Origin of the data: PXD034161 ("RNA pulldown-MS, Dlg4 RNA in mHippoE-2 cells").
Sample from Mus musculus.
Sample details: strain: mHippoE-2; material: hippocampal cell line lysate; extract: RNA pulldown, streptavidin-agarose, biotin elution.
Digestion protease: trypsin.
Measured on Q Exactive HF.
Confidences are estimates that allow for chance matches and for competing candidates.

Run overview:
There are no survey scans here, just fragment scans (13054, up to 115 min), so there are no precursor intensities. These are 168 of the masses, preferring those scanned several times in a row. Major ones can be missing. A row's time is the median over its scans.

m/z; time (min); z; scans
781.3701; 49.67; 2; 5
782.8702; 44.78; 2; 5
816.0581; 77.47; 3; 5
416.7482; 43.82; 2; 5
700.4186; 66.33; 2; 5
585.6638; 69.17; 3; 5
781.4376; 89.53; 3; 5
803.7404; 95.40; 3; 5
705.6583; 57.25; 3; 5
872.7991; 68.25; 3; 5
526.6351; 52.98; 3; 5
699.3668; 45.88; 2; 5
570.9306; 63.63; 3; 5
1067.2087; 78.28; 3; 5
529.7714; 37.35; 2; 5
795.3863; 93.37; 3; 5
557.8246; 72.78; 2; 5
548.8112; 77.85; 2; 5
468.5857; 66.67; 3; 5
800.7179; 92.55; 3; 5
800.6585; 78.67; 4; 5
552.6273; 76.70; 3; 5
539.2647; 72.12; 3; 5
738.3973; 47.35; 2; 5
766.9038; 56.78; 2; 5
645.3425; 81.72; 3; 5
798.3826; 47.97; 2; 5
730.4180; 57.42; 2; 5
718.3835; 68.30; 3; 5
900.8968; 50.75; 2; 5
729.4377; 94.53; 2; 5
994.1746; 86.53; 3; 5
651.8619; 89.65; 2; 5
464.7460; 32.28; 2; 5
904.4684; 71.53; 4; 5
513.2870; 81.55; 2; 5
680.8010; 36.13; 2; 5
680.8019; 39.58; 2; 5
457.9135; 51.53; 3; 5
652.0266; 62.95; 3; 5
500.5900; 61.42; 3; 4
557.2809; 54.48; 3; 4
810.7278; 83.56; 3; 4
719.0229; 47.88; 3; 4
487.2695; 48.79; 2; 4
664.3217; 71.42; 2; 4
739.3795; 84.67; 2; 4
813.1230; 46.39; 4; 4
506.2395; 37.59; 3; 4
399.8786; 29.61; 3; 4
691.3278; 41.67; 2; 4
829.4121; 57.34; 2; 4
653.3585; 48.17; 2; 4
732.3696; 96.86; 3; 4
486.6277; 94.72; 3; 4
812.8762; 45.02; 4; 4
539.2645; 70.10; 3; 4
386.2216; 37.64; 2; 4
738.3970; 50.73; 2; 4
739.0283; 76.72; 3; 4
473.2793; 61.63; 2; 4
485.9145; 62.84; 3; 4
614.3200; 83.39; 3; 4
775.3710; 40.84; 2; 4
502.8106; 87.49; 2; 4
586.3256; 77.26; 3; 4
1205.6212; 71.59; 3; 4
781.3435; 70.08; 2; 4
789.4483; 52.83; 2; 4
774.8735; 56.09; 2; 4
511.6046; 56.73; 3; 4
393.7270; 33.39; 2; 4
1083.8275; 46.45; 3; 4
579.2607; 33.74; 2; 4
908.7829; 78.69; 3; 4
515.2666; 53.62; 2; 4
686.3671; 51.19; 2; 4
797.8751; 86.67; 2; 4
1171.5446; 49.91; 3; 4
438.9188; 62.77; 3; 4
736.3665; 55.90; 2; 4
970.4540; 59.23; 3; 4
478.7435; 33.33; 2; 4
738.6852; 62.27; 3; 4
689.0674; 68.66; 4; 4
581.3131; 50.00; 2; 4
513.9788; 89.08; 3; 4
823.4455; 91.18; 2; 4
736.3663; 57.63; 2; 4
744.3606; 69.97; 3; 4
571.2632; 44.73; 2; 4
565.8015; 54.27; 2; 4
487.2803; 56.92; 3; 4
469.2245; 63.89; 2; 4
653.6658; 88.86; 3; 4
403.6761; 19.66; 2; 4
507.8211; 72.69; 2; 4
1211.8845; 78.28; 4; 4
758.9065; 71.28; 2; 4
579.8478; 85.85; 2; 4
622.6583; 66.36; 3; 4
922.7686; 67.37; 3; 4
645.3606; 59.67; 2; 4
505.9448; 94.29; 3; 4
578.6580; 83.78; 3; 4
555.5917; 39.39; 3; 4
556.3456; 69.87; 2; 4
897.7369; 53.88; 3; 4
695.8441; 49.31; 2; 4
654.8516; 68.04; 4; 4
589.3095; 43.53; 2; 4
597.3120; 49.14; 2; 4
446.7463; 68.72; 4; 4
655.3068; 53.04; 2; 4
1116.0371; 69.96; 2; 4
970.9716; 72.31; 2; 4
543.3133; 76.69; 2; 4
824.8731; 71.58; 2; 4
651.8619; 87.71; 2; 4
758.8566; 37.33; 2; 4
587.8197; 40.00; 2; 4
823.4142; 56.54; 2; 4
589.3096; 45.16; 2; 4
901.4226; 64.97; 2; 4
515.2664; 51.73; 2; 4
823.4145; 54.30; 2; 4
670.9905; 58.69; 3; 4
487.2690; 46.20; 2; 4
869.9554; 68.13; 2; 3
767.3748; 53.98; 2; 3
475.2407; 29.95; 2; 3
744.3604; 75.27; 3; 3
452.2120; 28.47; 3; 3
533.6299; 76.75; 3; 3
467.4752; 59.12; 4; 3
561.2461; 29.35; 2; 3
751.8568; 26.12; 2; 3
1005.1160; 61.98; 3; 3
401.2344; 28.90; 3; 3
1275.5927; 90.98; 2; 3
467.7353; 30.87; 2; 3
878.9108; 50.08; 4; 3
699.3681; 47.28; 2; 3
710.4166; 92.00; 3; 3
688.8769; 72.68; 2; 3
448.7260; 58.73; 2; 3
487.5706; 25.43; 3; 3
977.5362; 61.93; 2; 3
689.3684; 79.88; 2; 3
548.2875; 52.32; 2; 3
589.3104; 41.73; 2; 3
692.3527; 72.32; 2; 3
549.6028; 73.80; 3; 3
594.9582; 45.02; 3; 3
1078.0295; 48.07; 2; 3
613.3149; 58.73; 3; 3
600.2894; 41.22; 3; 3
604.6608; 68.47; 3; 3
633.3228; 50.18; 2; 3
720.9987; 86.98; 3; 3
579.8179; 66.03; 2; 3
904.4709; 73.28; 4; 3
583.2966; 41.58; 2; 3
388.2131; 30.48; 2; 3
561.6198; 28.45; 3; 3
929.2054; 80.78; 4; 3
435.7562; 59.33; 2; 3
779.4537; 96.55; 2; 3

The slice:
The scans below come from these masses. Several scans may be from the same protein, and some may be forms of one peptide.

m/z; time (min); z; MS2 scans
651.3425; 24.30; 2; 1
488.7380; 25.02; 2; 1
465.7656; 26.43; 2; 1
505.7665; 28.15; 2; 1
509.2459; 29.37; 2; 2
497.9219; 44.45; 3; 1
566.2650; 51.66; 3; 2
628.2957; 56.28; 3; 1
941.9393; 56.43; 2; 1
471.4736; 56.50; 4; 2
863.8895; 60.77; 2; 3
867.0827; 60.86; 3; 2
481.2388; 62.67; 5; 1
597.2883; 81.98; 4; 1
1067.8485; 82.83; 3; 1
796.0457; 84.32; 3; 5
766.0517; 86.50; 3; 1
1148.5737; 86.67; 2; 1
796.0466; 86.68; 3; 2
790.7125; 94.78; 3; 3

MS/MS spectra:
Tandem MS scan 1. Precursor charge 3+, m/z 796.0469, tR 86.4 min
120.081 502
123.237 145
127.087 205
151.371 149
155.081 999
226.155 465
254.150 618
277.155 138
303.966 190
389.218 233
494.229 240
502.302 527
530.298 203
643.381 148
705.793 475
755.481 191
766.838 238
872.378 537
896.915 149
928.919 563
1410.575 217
ID: GPVYLLFSVN[Deamidated]GSGHFC[Carbamidomethyl]GVAEM[Oxidation]K (80%)
Source protein: YTH domain-containing family protein 1 (Ythdf1, P59326) (or a close relative), if the peptide is right
Labelled peaks:
- 494.229: y4
- 1410.575: y13
- 705.793: y13²⁺
- 872.378: y16²⁺ +FSV
- 928.919: y17²⁺ +L
- 155.081: b2 +GP
- 254.150: b3 +V
- 530.298: b5 +YL
- 643.381: b6 +L
- 896.915: y17-CH4SO²⁺
- 127.087: a2
- 226.155: a3
- 502.302: a5
- 277.155: internal YL
- 120.081: F immonium

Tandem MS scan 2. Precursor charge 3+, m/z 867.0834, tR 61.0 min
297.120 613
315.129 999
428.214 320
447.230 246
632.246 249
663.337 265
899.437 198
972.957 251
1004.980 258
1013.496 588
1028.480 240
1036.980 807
ID: ENALVQM[Oxidation]ADASQAQLAMNHLSGQR (90%)
Source protein: Polypyrimidine tract-binding protein 3 (Ptbp3, Q8BHD7)
Labelled peaks:
- 447.230: y4
- 1013.496: y9
- 663.337: y12²⁺ +AQL
- 899.437: y17²⁺
- 972.957: y18²⁺ +M[Oxidation]
- 1036.980: y19²⁺ +Q
- 315.129: b3 +ENA
- 428.214: b4 +L
- 1004.980: y19-CH4SO²⁺
- 1028.480: y19-NH3²⁺
- 297.120: b3-H2O

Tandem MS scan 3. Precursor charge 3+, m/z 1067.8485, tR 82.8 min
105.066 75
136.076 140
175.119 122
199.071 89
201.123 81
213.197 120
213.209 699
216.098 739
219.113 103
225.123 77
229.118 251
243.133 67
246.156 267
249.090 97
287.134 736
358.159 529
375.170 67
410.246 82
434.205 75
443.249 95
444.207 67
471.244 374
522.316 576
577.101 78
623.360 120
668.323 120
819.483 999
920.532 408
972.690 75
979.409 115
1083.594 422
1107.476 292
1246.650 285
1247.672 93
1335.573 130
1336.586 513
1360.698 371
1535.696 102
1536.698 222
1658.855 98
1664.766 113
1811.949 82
ID: SQAFLEM[Oxidation]ASEEAAVTM[Oxidation]INYYTPVTPHLR (90%)
Source protein: Polypyrimidine tract-binding protein 3 (Ptbp3, Q8BHD7)
Labelled peaks:
- 175.119: y1 +R
- 522.316: y4 +PHL
- 623.360: y5 +T
- 819.483: y7 +PV
- 410.246: y7²⁺
- 920.532: y8 +T
- 1083.594: y9 +Y
- 1246.650: y10 +Y
- 1360.698: y11 +N
- 216.098: b2 +SQ
- 287.134: b3 +A
- 434.205: b4 +F
- 199.071: b2-NH3
- 201.123: internal VT
- 219.113: internal AF
- 225.123: internal LE-H2O
- 243.133: internal LE
- 249.090: internal TM[Oxidation]
- 375.170: internal M[Oxidation]IN
- 136.076: Y immonium

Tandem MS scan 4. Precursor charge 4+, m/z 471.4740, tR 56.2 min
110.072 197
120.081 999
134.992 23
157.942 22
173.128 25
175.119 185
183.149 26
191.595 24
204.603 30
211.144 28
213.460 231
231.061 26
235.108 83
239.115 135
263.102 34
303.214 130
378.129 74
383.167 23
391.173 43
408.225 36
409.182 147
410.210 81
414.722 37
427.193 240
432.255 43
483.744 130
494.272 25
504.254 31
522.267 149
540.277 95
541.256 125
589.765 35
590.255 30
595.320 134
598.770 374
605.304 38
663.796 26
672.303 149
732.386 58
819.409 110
ID: HTTSIFDDFSHYEKR (99%)
Source protein: YTH domain-containing family protein 1 (Ythdf1, P59326) (or a close relative)
Labelled peaks:
- 175.119: y1 +R
- 303.214: y2 +K
- 432.255: y3 +E
- 595.320: y4 +Y
- 732.386: y5 +H
- 819.409: y6 +S
- 410.210: y6²⁺
- 483.744: y7²⁺ +F
- 541.256: y8²⁺ +D
- 598.770: y9²⁺ +D
- 672.303: y10²⁺ +F
- 239.115: b2 +HT
- 427.193: b4 +TS
- 540.277: b5 +I
- 589.765: y9-H2O²⁺
- 590.255: y9-NH3²⁺
- 663.796: y10-NH3²⁺
- 409.182: b4-H2O
- 522.267: b5-H2O
- 231.061: internal DD
- 235.108: internal FS
- 263.102: internal FD
- 378.129: internal FDD
- 110.072: H immonium
- 120.081: F immonium

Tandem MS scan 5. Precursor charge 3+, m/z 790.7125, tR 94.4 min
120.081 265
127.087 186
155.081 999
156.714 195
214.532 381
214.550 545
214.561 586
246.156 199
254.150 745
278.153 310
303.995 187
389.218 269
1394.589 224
ID: GPVYLLFSVN[Deamidated]GSGHFC[Carbamidomethyl]GVAEMK (60%)
Source protein: YTH domain-containing family protein 1 (Ythdf1, P59326) (or a close relative), if the peptide is right
Labelled peaks:
- 278.153: y2 +MK
- 1394.589: y13
- 155.081: b2 +GP
- 254.150: b3 +V
- 127.087: a2
- 120.081: F immonium

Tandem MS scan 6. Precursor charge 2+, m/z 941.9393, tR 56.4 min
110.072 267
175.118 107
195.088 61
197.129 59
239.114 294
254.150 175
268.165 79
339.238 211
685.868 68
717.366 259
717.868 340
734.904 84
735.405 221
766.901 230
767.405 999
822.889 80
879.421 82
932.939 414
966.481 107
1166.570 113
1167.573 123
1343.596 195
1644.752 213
ID: HTTSIFDDFSHYEKR (90%)
Source protein: YTH domain-containing family protein 1 (Ythdf1, P59326) (or a close relative)
Labelled peaks:
- 175.118: y1 +R
- 966.481: y7
- 1343.596: y10 +FDD
- 1644.752: y13 +TSI
- 822.889: y13²⁺
- 239.114: b2 +HT
- 932.939: precursor-H2O²⁺
- 110.072: H immonium

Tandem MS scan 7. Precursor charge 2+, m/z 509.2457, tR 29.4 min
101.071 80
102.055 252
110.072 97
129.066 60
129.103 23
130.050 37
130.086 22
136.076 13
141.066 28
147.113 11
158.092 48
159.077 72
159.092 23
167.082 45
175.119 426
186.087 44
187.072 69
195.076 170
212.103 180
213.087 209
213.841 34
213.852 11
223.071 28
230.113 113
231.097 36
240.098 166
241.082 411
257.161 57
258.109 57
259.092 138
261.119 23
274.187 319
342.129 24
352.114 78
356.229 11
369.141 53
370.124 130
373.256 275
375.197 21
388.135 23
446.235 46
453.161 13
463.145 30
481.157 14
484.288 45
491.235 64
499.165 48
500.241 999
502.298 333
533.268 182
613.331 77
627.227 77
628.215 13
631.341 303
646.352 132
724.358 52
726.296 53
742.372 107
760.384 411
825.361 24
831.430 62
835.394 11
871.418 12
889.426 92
ID: QEEEEVVR (99%)
Source protein: YTH domain-containing family protein 1 (Ythdf1, P59326)
Labelled peaks:
- 175.119: y1 +R
- 274.187: y2 +V
- 373.256: y3 +V
- 502.298: y4 +E
- 631.341: y5 +E
- 760.384: y6 +E
- 889.426: y7 +E
- 258.109: b2 +QE
- 158.092: y1-NH3
- 257.161: y2-NH3
- 356.229: y3-NH3
- 484.288: y4-H2O
- 613.331: y5-H2O
- 742.372: y6-H2O
- 871.418: y7-H2O
- 240.098: b2-H2O
- 241.082: b2-NH3
- 369.141: b3-H2O
- 370.124: b3-NH3
- 499.165: b4-NH3
- 627.227: b5-H2O
- 628.215: b5-NH3
- 726.296: b6-H2O
- 825.361: b7-H2O
- 101.071: a1
- 230.113: a2
- 500.241: precursor-H2O²⁺
- 231.097: internal EE-CO
- 259.092: internal EE
- 388.135: internal EEE
- 102.055: E immonium

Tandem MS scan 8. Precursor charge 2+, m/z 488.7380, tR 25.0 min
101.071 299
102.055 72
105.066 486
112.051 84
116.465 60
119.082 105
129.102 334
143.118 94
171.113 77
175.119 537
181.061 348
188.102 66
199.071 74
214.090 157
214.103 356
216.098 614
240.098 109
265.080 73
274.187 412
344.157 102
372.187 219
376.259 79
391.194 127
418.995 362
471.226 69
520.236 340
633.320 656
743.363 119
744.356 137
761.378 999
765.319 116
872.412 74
ID: SQQLESER (99%)
Source protein: Protein CIP2A (Cip2a, Q8BWY9)
Labelled peaks:
- 175.119: y1 +R
- 391.194: y3 +SE
- 520.236: y4 +E
- 633.320: y5 +L
- 761.378: y6 +Q
- 216.098: b2 +SQ
- 344.157: b3 +Q
- 743.363: y6-H2O
- 744.356: y6-NH3
- 372.187: y6-H2O²⁺
- 872.412: y7-NH3
- 199.071: b2-NH3
- 188.102: a2
- 101.071: Q immonium
- 102.055: E immonium

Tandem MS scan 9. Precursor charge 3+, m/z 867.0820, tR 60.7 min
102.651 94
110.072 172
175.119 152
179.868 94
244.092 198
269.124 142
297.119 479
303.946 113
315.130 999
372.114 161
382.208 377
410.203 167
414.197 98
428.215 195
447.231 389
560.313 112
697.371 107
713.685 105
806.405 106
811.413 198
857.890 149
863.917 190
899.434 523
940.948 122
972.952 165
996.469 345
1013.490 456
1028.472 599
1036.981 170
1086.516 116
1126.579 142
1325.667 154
Same precursor as scan 2 and at about the same time. Shared peaks include that scan's b3, b4, y4, y9, y17²⁺, y18²⁺ and y19²⁺.
ID: ENALVQM[Oxidation]ADASQAQLAMNHLSGQR (99%)
Source protein: Polypyrimidine tract-binding protein 3 (Ptbp3, Q8BHD7)
Labelled peaks:
- 175.119: y1 +R
- 447.231: y4 +SGQ
- 560.313: y5 +L
- 697.371: y6 +H
- 811.413: y7 +N
- 1013.490: y9 +AM
- 1126.579: y10 +L
- 1325.667: y12 +AQ
- 806.405: y15²⁺ +ASQ
- 863.917: y16²⁺ +D
- 899.434: y17²⁺ +A
- 972.952: y18²⁺ +M[Oxidation]
- 1036.981: y19²⁺ +Q
- 1086.516: y20²⁺ +V
- 244.092: b2 +EN
- 315.130: b3 +A
- 428.215: b4 +L
- 996.469: y9-NH3
- 940.948: y18-CH4SO²⁺
- 1028.472: y19-NH3²⁺
- 297.119: b3-H2O
- 410.203: b4-H2O
- 110.072: H immonium

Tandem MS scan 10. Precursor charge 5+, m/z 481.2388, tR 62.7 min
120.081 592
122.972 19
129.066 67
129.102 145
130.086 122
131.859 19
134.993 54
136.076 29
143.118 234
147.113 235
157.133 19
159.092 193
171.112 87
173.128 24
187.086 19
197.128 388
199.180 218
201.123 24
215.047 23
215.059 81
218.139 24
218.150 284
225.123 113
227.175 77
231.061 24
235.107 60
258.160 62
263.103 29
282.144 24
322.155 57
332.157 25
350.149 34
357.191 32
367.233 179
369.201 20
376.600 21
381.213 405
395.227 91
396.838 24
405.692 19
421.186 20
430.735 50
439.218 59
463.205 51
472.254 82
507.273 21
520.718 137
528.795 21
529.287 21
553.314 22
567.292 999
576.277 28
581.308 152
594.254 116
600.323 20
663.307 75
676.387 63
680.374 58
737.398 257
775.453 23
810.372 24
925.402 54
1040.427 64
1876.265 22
ID: IIASYKHTTSIFDDFSHYEK (90%)
Source protein: YTH domain-containing family protein 1 (Ythdf1, P59326) (or a close relative)
Labelled peaks:
- 147.113: y1 +K
- 439.218: y3 +YE
- 576.277: y4 +H
- 663.307: y5 +S
- 332.157: y5²⁺
- 810.372: y6 +F
- 405.692: y6²⁺
- 925.402: y7 +D
- 463.205: y7²⁺
- 1040.427: y8 +D
- 520.718: y8²⁺
- 594.254: y9²⁺ +F
- 227.175: b2 +II
- 129.102: y1-H2O
- 130.086: y1-NH3
- 367.233: b4-H2O
- 199.180: a2
- 120.081: F immonium
- 136.076: Y immonium

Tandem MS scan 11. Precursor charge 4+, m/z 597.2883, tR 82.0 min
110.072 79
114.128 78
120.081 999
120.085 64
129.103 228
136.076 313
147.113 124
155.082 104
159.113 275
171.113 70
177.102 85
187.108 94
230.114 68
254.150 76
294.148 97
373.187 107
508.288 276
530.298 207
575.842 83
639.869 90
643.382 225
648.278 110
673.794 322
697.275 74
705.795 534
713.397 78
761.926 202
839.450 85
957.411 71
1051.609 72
ID: GPVYLLFSVN[Deamidated]GSGHFC[Carbamidomethyl]GVAEM[Oxidation]K (85%)
Source protein: YTH domain-containing family protein 1 (Ythdf1, P59326) (or a close relative)
Labelled peaks:
- 147.113: y1 +K
- 294.148: y2 +M[Oxidation]
- 957.411: y8
- 648.278: y12²⁺
- 705.795: y13²⁺ +N[Deamidated]
- 155.082: b2 +GP
- 254.150: b3 +V
- 530.298: b5 +YL
- 643.382: b6 +L
- 129.103: y1-H2O
- 673.794: y13-CH4SO²⁺
- 697.275: y13-NH3²⁺
- 159.113: internal SV-CO
- 171.113: internal VA
- 187.108: internal SV
- 110.072: H immonium
- 120.081: F immonium
- 136.076: Y immonium

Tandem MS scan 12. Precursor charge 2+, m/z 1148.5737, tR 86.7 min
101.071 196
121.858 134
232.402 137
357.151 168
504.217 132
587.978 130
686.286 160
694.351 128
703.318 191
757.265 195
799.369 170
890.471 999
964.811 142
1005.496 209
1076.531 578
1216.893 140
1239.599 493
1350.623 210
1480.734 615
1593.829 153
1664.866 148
ID: NNQFQALLQYADPVNAQYAK (99%)
Source protein: Polypyrimidine tract-binding protein 3 (Ptbp3, Q8BHD7)
Labelled peaks:
- 694.351: y6
- 890.471: y8 +PV
- 1005.496: y9 +D
- 1076.531: y10 +A
- 1239.599: y11 +Y
- 1480.734: y13 +LQ
- 1593.829: y14 +L
- 1664.866: y15 +A
- 357.151: b3 +NNQ
- 504.217: b4 +F
- 703.318: b6 +QA
- 1350.623: y12-NH3
- 686.286: b6-NH3
- 799.369: b7-NH3
- 101.071: Q immonium

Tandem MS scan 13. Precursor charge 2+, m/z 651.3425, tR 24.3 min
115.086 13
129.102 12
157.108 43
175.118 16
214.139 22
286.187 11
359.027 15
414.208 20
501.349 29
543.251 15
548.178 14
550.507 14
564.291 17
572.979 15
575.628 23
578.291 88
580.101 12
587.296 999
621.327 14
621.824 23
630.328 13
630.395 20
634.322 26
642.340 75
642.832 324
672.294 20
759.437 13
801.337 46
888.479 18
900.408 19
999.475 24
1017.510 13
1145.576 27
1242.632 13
ID: RQEEEEVVRK (99%)
Source protein: YTH domain-containing family protein 1 (Ythdf1, P59326)
Labelled peaks:
- 501.349: y4
- 630.395: y5 +E
- 759.437: y6 +E
- 888.479: y7 +E
- 1017.510: y8 +E
- 1145.576: y9 +Q
- 414.208: b3 +RQE
- 543.251: b4 +E
- 672.294: b5 +E
- 801.337: b6 +E
- 900.408: b7 +V
- 999.475: b8 +V
- 578.291: b9²⁺ +R
- 129.102: y1-H2O
- 286.187: y2-NH3
- 564.291: y9-H2O²⁺
- 642.340: precursor-H2O²⁺
- 642.832: precursor-NH3²⁺

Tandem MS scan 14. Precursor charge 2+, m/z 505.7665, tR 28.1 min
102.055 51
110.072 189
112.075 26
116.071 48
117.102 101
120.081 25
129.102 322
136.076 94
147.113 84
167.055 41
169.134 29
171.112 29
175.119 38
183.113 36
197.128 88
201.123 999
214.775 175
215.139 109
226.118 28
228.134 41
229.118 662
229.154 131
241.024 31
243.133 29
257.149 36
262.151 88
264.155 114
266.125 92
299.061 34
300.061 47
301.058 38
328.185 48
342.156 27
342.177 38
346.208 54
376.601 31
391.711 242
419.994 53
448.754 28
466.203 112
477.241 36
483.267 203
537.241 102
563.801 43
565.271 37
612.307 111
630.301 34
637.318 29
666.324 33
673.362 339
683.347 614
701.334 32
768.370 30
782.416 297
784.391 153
ID: DLVAEHQAK (99%)
Source protein: Pseudouridylate synthase RPUSD2 (Rpusd2, Q149F1)
Labelled peaks:
- 147.113: y1 +K
- 346.208: y3 +QA
- 483.267: y4 +H
- 612.307: y5 +E
- 683.347: y6 +A
- 342.177: y6²⁺
- 782.416: y7 +V
- 391.711: y7²⁺
- 229.118: b2 +DL
- 328.185: b3 +V
- 129.102: y1-H2O
- 666.324: y6-NH3
- 201.123: a2
- 171.112: internal VA
- 266.125: internal HQ
- 466.203: internal AEHQ
- 102.055: E immonium
- 110.072: H immonium

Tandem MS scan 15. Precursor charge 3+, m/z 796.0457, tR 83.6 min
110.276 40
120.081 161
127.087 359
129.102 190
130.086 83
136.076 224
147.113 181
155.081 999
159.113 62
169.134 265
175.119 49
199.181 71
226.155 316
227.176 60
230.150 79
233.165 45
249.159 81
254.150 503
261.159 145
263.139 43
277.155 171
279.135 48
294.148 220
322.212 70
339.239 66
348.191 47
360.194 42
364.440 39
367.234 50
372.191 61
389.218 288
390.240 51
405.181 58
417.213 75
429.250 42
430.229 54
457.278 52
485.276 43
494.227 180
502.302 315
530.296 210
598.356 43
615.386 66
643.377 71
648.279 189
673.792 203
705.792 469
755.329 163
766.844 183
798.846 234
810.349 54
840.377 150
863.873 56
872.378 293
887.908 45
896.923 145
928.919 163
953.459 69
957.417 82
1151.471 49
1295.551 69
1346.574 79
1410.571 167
Same neutral mass as scan 11, at another charge, but 2 min later. The peaks in common include scan 11's b3, b5, b6, y1, y2, y8, y12²⁺ and y13²⁺.
ID: GPVYLLFSVN[Deamidated]GSGHFC[Carbamidomethyl]GVAEM[Oxidation]K (99%)
Source protein: YTH domain-containing family protein 1 (Ythdf1, P59326) (or a close relative)
Labelled peaks:
- 147.113: y1 +K
- 294.148: y2 +M[Oxidation]
- 494.227: y4 +AE
- 810.349: y7 +C[Carbamidomethyl]GV
- 957.417: y8 +F
- 1295.551: y12
- 648.279: y12²⁺
- 1410.571: y13 +N[Deamidated]
- 705.792: y13²⁺
- 755.329: y14²⁺ +V
- 798.846: y15²⁺ +S
- 872.378: y16²⁺ +F
- 928.919: y17²⁺ +L
- 155.081: b2 +GP
- 254.150: b3 +V
- 417.213: b4 +Y
- 530.296: b5 +L
- 643.377: b6 +L
- 129.102: y1-H2O
- 130.086: y1-NH3
- 230.150: y2-CH4SO
- 405.181: y3-H2O
- 430.229: y4-CH4SO
- 1346.574: y13-CH4SO
- 673.792: y13-CH4SO²⁺
- 766.844: y15-CH4SO²⁺
- 840.377: y16-CH4SO²⁺
- 896.923: y17-CH4SO²⁺
- 127.087: a2
- 226.155: a3
- 389.218: a4
- 502.302: a5
- 615.386: a6
- 199.181: internal LL-CO
- 227.176: internal LL
- 233.165: internal LF-CO
- 249.159: internal YL-CO
- 261.159: internal LF
- 263.139: internal VY
- 277.155: internal YL
- 348.191: internal LFS
- 360.194: internal PVY
- 390.240: internal YLL
- 120.081: F immonium
- 136.076: Y immonium

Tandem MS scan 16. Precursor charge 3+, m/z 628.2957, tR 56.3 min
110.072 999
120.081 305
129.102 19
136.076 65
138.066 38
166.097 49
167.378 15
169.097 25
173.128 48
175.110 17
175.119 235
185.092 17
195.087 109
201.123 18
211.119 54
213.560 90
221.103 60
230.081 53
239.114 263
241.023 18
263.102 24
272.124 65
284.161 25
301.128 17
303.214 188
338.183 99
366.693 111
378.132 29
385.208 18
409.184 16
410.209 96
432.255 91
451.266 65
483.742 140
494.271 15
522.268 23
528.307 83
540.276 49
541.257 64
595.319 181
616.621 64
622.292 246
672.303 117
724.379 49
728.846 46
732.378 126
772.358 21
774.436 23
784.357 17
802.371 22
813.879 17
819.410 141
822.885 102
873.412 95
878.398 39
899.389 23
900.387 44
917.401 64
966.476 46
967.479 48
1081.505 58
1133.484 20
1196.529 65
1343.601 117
Same neutral mass as scan 6, in a different charge state and at about the same time. The peaks in common include that scan's b2, y1, y7, y10 and y13²⁺.
ID: HTTSIFDDFSHYEKR (99%)
Source protein: YTH domain-containing family protein 1 (Ythdf1, P59326) (or a close relative)
Labelled peaks:
- 175.119: y1 +R
- 303.214: y2 +K
- 432.255: y3 +E
- 595.319: y4 +Y
- 732.378: y5 +H
- 366.693: y5²⁺
- 819.410: y6 +S
- 410.209: y6²⁺
- 966.476: y7 +F
- 483.742: y7²⁺
- 1081.505: y8 +D
- 541.257: y8²⁺
- 1196.529: y9 +D
- 1343.601: y10 +F
- 672.303: y10²⁺
- 728.846: y11²⁺ +I
- 772.358: y12²⁺ +S
- 822.885: y13²⁺ +T
- 873.412: y14²⁺ +T
- 239.114: b2 +HT
- 540.276: b5 +TSI
- 802.371: b7 +FD
- 917.401: b8 +D
- 813.879: y13-H2O²⁺
- 221.103: b2-H2O
- 409.184: b4-H2O
- 522.268: b5-H2O
- 784.357: b7-H2O
- 899.389: b8-H2O
- 1133.484: b10-H2O
- 211.119: a2
- 622.292: precursor-H2O³⁺
- 173.128: internal SI-CO
- 201.123: internal SI
- 263.102: internal FD
- 301.128: internal HY
- 378.132: internal FDD
- 110.072: H immonium
- 120.081: F immonium
- 136.076: Y immonium
- 967.479: y7+i

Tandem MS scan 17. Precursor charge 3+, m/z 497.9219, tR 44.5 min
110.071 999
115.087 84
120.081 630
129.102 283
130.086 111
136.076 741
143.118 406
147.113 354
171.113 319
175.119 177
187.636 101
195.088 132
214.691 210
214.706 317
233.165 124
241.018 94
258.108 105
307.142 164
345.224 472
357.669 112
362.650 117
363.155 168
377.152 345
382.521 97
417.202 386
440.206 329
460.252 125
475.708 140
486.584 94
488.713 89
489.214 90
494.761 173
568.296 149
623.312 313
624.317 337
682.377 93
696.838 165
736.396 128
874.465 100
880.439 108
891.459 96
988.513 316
ID: VAGEFPDKEVIC[Carbamidomethyl]K (99%)
Source protein: Pseudouridylate synthase RPUSD2 (Rpusd2, Q149F1)
Labelled peaks:
- 147.113: y1 +K
- 307.142: y2 +C[Carbamidomethyl]
- 891.459: y7
- 988.513: y8 +P
- 494.761: y8²⁺
- 568.296: y9²⁺ +F
- 696.838: y12²⁺ +AGE
- 171.113: b2 +VA
- 129.102: y1-H2O
- 130.086: y1-NH3
- 143.118: a2
- 258.108: internal AGE
- 682.377: internal PDKEVI
- 120.081: F immonium

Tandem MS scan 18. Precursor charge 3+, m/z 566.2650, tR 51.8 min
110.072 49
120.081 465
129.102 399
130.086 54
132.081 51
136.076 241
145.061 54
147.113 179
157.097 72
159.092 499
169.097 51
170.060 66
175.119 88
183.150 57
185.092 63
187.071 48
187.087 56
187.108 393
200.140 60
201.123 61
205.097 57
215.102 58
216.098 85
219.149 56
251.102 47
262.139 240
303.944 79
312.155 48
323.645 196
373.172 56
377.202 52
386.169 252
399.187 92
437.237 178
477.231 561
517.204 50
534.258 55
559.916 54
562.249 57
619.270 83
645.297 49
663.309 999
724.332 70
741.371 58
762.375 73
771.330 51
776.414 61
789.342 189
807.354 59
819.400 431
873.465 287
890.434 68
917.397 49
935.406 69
ID: SPVDYGTSAGVWSQDK (99%)
Source protein: YTH domain-containing family protein 1 (Ythdf1, P59326)
Labelled peaks:
- 147.113: y1 +K
- 262.139: y2 +D
- 477.231: y4 +SQ
- 663.309: y5 +W
- 762.375: y6 +V
- 819.400: y7 +G
- 890.434: y8 +A
- 185.092: b2 +SP
- 399.187: b4 +VD
- 562.249: b5 +Y
- 619.270: b6 +G
- 807.354: b8 +TS
- 935.406: b10 +AG
- 129.102: y1-H2O
- 130.086: y1-NH3
- 373.172: y3-NH3
- 187.087: y3-NH3²⁺
- 645.297: y5-H2O
- 323.645: y5-NH3²⁺
- 789.342: b8-H2O
- 917.397: b10-H2O
- 157.097: a2
- 534.258: a5
- 187.108: internal VD-CO
- 215.102: internal VD
- 216.098: internal SQ
- 312.155: internal PVD
- 517.204: internal WSQD
- 136.076: Y immonium
- 159.092: W immonium

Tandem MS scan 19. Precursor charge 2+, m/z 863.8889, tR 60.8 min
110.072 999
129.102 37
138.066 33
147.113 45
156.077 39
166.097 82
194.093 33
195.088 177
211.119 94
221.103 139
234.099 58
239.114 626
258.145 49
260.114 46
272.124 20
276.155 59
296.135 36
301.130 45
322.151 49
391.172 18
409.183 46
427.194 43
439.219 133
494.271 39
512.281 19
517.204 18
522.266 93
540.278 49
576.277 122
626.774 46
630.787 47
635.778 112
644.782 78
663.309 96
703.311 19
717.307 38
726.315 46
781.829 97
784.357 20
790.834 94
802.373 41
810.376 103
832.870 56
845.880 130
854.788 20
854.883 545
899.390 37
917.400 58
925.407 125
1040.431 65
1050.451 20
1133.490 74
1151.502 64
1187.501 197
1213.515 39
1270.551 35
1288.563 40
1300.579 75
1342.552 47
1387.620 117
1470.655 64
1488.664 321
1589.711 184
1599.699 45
Relative to scan 6, this peptide measures about 156.10 Da lighter. Shared peaks include scan 6's b2. Shifted by that mass: scan 6's y7 to 810.376 (y6 here), y10 to 1187.501 (y9 here), y13 to 1488.664 (y12 here).
ID: HTTSIFDDFSHYEK (99%)
Source protein: YTH domain-containing family protein 1 (Ythdf1, P59326) (or a close relative)
Labelled peaks:
- 147.113: y1 +K
- 276.155: y2 +E
- 439.219: y3 +Y
- 576.277: y4 +H
- 663.309: y5 +S
- 810.376: y6 +F
- 925.407: y7 +D
- 1040.431: y8 +D
- 1187.501: y9 +F
- 1300.579: y10 +I
- 1387.620: y11 +S
- 1488.664: y12 +T
- 1589.711: y13 +T
- 239.114: b2 +HT
- 427.194: b4 +TS
- 540.278: b5 +I
- 802.373: b7 +FD
- 917.400: b8 +D
- 1151.502: b10 +FS
- 1288.563: b11 +H
- 644.782: b11²⁺
- 726.315: b12²⁺ +Y
- 790.834: b13²⁺ +E
- 129.102: y1-H2O
- 258.145: y2-H2O
- 1470.655: y12-H2O
- 221.103: b2-H2O
- 322.151: b3-H2O
- 409.183: b4-H2O
- 522.266: b5-H2O
- 784.357: b7-H2O
- 899.390: b8-H2O
- 1133.490: b10-H2O
- 1270.551: b11-H2O
- 635.778: b11-H2O²⁺
- 717.307: b12-H2O²⁺
- 781.829: b13-H2O²⁺
- 211.119: a2
- 512.281: a5
- 854.883: precursor-H2O²⁺
- 301.130: internal HY
- 517.204: internal SHYE
- 110.072: H immonium

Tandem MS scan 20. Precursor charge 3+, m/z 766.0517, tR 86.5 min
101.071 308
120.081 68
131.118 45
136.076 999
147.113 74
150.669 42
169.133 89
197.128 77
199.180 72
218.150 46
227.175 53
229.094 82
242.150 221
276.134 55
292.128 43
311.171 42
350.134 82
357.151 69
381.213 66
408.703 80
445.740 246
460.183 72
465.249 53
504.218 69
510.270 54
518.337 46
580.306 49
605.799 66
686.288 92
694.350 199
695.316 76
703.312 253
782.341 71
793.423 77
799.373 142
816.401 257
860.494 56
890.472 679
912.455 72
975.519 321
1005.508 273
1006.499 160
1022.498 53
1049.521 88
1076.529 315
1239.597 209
Same neutral mass as scan 12, in a different charge state and at about the same time. The peaks in common include scan 12's b3, b4, b6, y6, y8, y9, y10 and y11.
ID: NNQFQALLQYADPVNAQYAK (99%)
Source protein: Polypyrimidine tract-binding protein 3 (Ptbp3, Q8BHD7)
Labelled peaks:
- 147.113: y1 +K
- 218.150: y2 +A
- 381.213: y3 +Y
- 580.306: y5 +AQ
- 694.350: y6 +N
- 793.423: y7 +V
- 890.472: y8 +P
- 445.740: y8²⁺
- 1005.508: y9 +D
- 1076.529: y10 +A
- 1239.597: y11 +Y
- 229.094: b2 +NN
- 357.151: b3 +Q
- 504.218: b4 +F
- 703.312: b6 +QA
- 816.401: b7 +L
- 686.288: b6-NH3
- 799.373: b7-NH3
- 912.455: b8-NH3
- 169.133: internal PV-CO
- 197.128: internal PV
- 199.180: internal LL-CO
- 227.175: internal LL
- 242.150: internal LQ
- 276.134: internal QF
- 292.128: internal QY
- 311.171: internal PVN
- 350.134: internal YAD
- 510.270: internal PVNAQ
- 101.071: Q immonium
- 120.081: F immonium
- 136.076: Y immonium

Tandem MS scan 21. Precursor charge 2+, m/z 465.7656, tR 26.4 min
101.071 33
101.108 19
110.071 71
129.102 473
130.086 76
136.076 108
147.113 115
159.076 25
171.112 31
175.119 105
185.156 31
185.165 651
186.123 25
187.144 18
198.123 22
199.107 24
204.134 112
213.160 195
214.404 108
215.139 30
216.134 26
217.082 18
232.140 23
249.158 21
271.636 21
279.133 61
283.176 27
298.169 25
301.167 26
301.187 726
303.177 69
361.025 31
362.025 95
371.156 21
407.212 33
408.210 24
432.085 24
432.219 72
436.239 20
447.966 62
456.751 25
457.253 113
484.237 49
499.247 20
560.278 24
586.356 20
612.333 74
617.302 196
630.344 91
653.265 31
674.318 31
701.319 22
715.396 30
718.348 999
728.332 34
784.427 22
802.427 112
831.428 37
ID: KSEATIPGK (99%)
Source protein: Leydig cell tumor 10 kDa protein homolog (D8Ertd738e, Q8R1F0)
Labelled peaks:
- 147.113: y1 +K
- 204.134: y2 +G
- 301.187: y3 +P
- 586.356: y6 +ATI
- 715.396: y7 +E
- 802.427: y8 +S
- 216.134: b2 +KS
- 630.344: b6
- 129.102: y1-H2O
- 130.086: y1-NH3
- 186.123: y2-H2O
- 283.176: y3-H2O
- 249.158: y5-H2O²⁺
- 198.123: b2-H2O
- 199.107: b2-NH3
- 499.247: b5-H2O
- 612.333: b6-H2O
- 101.108: a1
- 457.253: precursor-NH3²⁺
Another precursor seems to contribute: VITGQEAGR (2+, m/z 465.75): y1 175.119, b2 213.160, y2 232.140, y3 303.177, y4 432.219, y5 560.278, y6 617.302, y7 718.348, y8 831.428

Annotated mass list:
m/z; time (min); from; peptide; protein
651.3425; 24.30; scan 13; RQEEEEVVRK; Ythdf1
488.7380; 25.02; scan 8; SQQLESER; Cip2a
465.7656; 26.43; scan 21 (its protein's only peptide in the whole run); KSEATIPGK; D8Ertd738e (rests on one peptide)
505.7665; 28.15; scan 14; DLVAEHQAK; Rpusd2
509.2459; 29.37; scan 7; QEEEEVVR; Ythdf1
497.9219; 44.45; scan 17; VAGEFPDKEVIC[Carbamidomethyl]K; Rpusd2
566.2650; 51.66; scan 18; SPVDYGTSAGVWSQDK; Ythdf1
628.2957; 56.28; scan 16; HTTSIFDDFSHYEKR; Ythdf1 (or a close relative)
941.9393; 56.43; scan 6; HTTSIFDDFSHYEKR; Ythdf1 (or a close relative)
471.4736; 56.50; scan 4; HTTSIFDDFSHYEKR; Ythdf1 (or a close relative)
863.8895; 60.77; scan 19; HTTSIFDDFSHYEK; Ythdf1 (or a close relative)
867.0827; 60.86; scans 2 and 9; ENALVQM[Oxidation]ADASQAQLAMNHLSGQR; Ptbp3
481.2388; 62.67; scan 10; IIASYKHTTSIFDDFSHYEK; Ythdf1 (or a close relative)
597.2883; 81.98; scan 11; GPVYLLFSVN[Deamidated]GSGHFC[Carbamidomethyl]GVAEM[Oxidation]K; Ythdf1 (or a close relative)
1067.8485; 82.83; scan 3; SQAFLEM[Oxidation]ASEEAAVTM[Oxidation]INYYTPVTPHLR; Ptbp3
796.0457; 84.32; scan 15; GPVYLLFSVN[Deamidated]GSGHFC[Carbamidomethyl]GVAEM[Oxidation]K; Ythdf1 (or a close relative)
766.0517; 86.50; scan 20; NNQFQALLQYADPVNAQYAK; Ptbp3
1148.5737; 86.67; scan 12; NNQFQALLQYADPVNAQYAK; Ptbp3
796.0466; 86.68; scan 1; GPVYLLFSVN[Deamidated]GSGHFC[Carbamidomethyl]GVAEM[Oxidation]K (uncertain); Ythdf1 (or a close relative), if the peptide is right
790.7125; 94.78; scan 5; GPVYLLFSVN[Deamidated]GSGHFC[Carbamidomethyl]GVAEMK (uncertain); Ythdf1 (or a close relative), if the peptide is right

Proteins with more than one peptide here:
- Scans 2, 3, 9, 12 and 20: 3 peptides of Polypyrimidine tract-binding protein 3 (Ptbp3, Q8BHD7). These scans cover residues 66-93, 188-207 and 367-390 of its 523 residues.
- Scans 4, 6, 7, 10, 11, 13, 15, 16, 18 and 19: 7 peptides of YTH domain-containing family protein 1 (Ythdf1, P59326). These scans cover residues 432-469 and 522-551 of its 559 residues. 4 of the peptides could also come from a close relative. Scans 1 and 5 may belong here too.
- Scans 14 and 17: 2 peptides of Pseudouridylate synthase RPUSD2 (Rpusd2, Q149F1). These scans cover residues 323-335 and 427-435 of its 553 residues.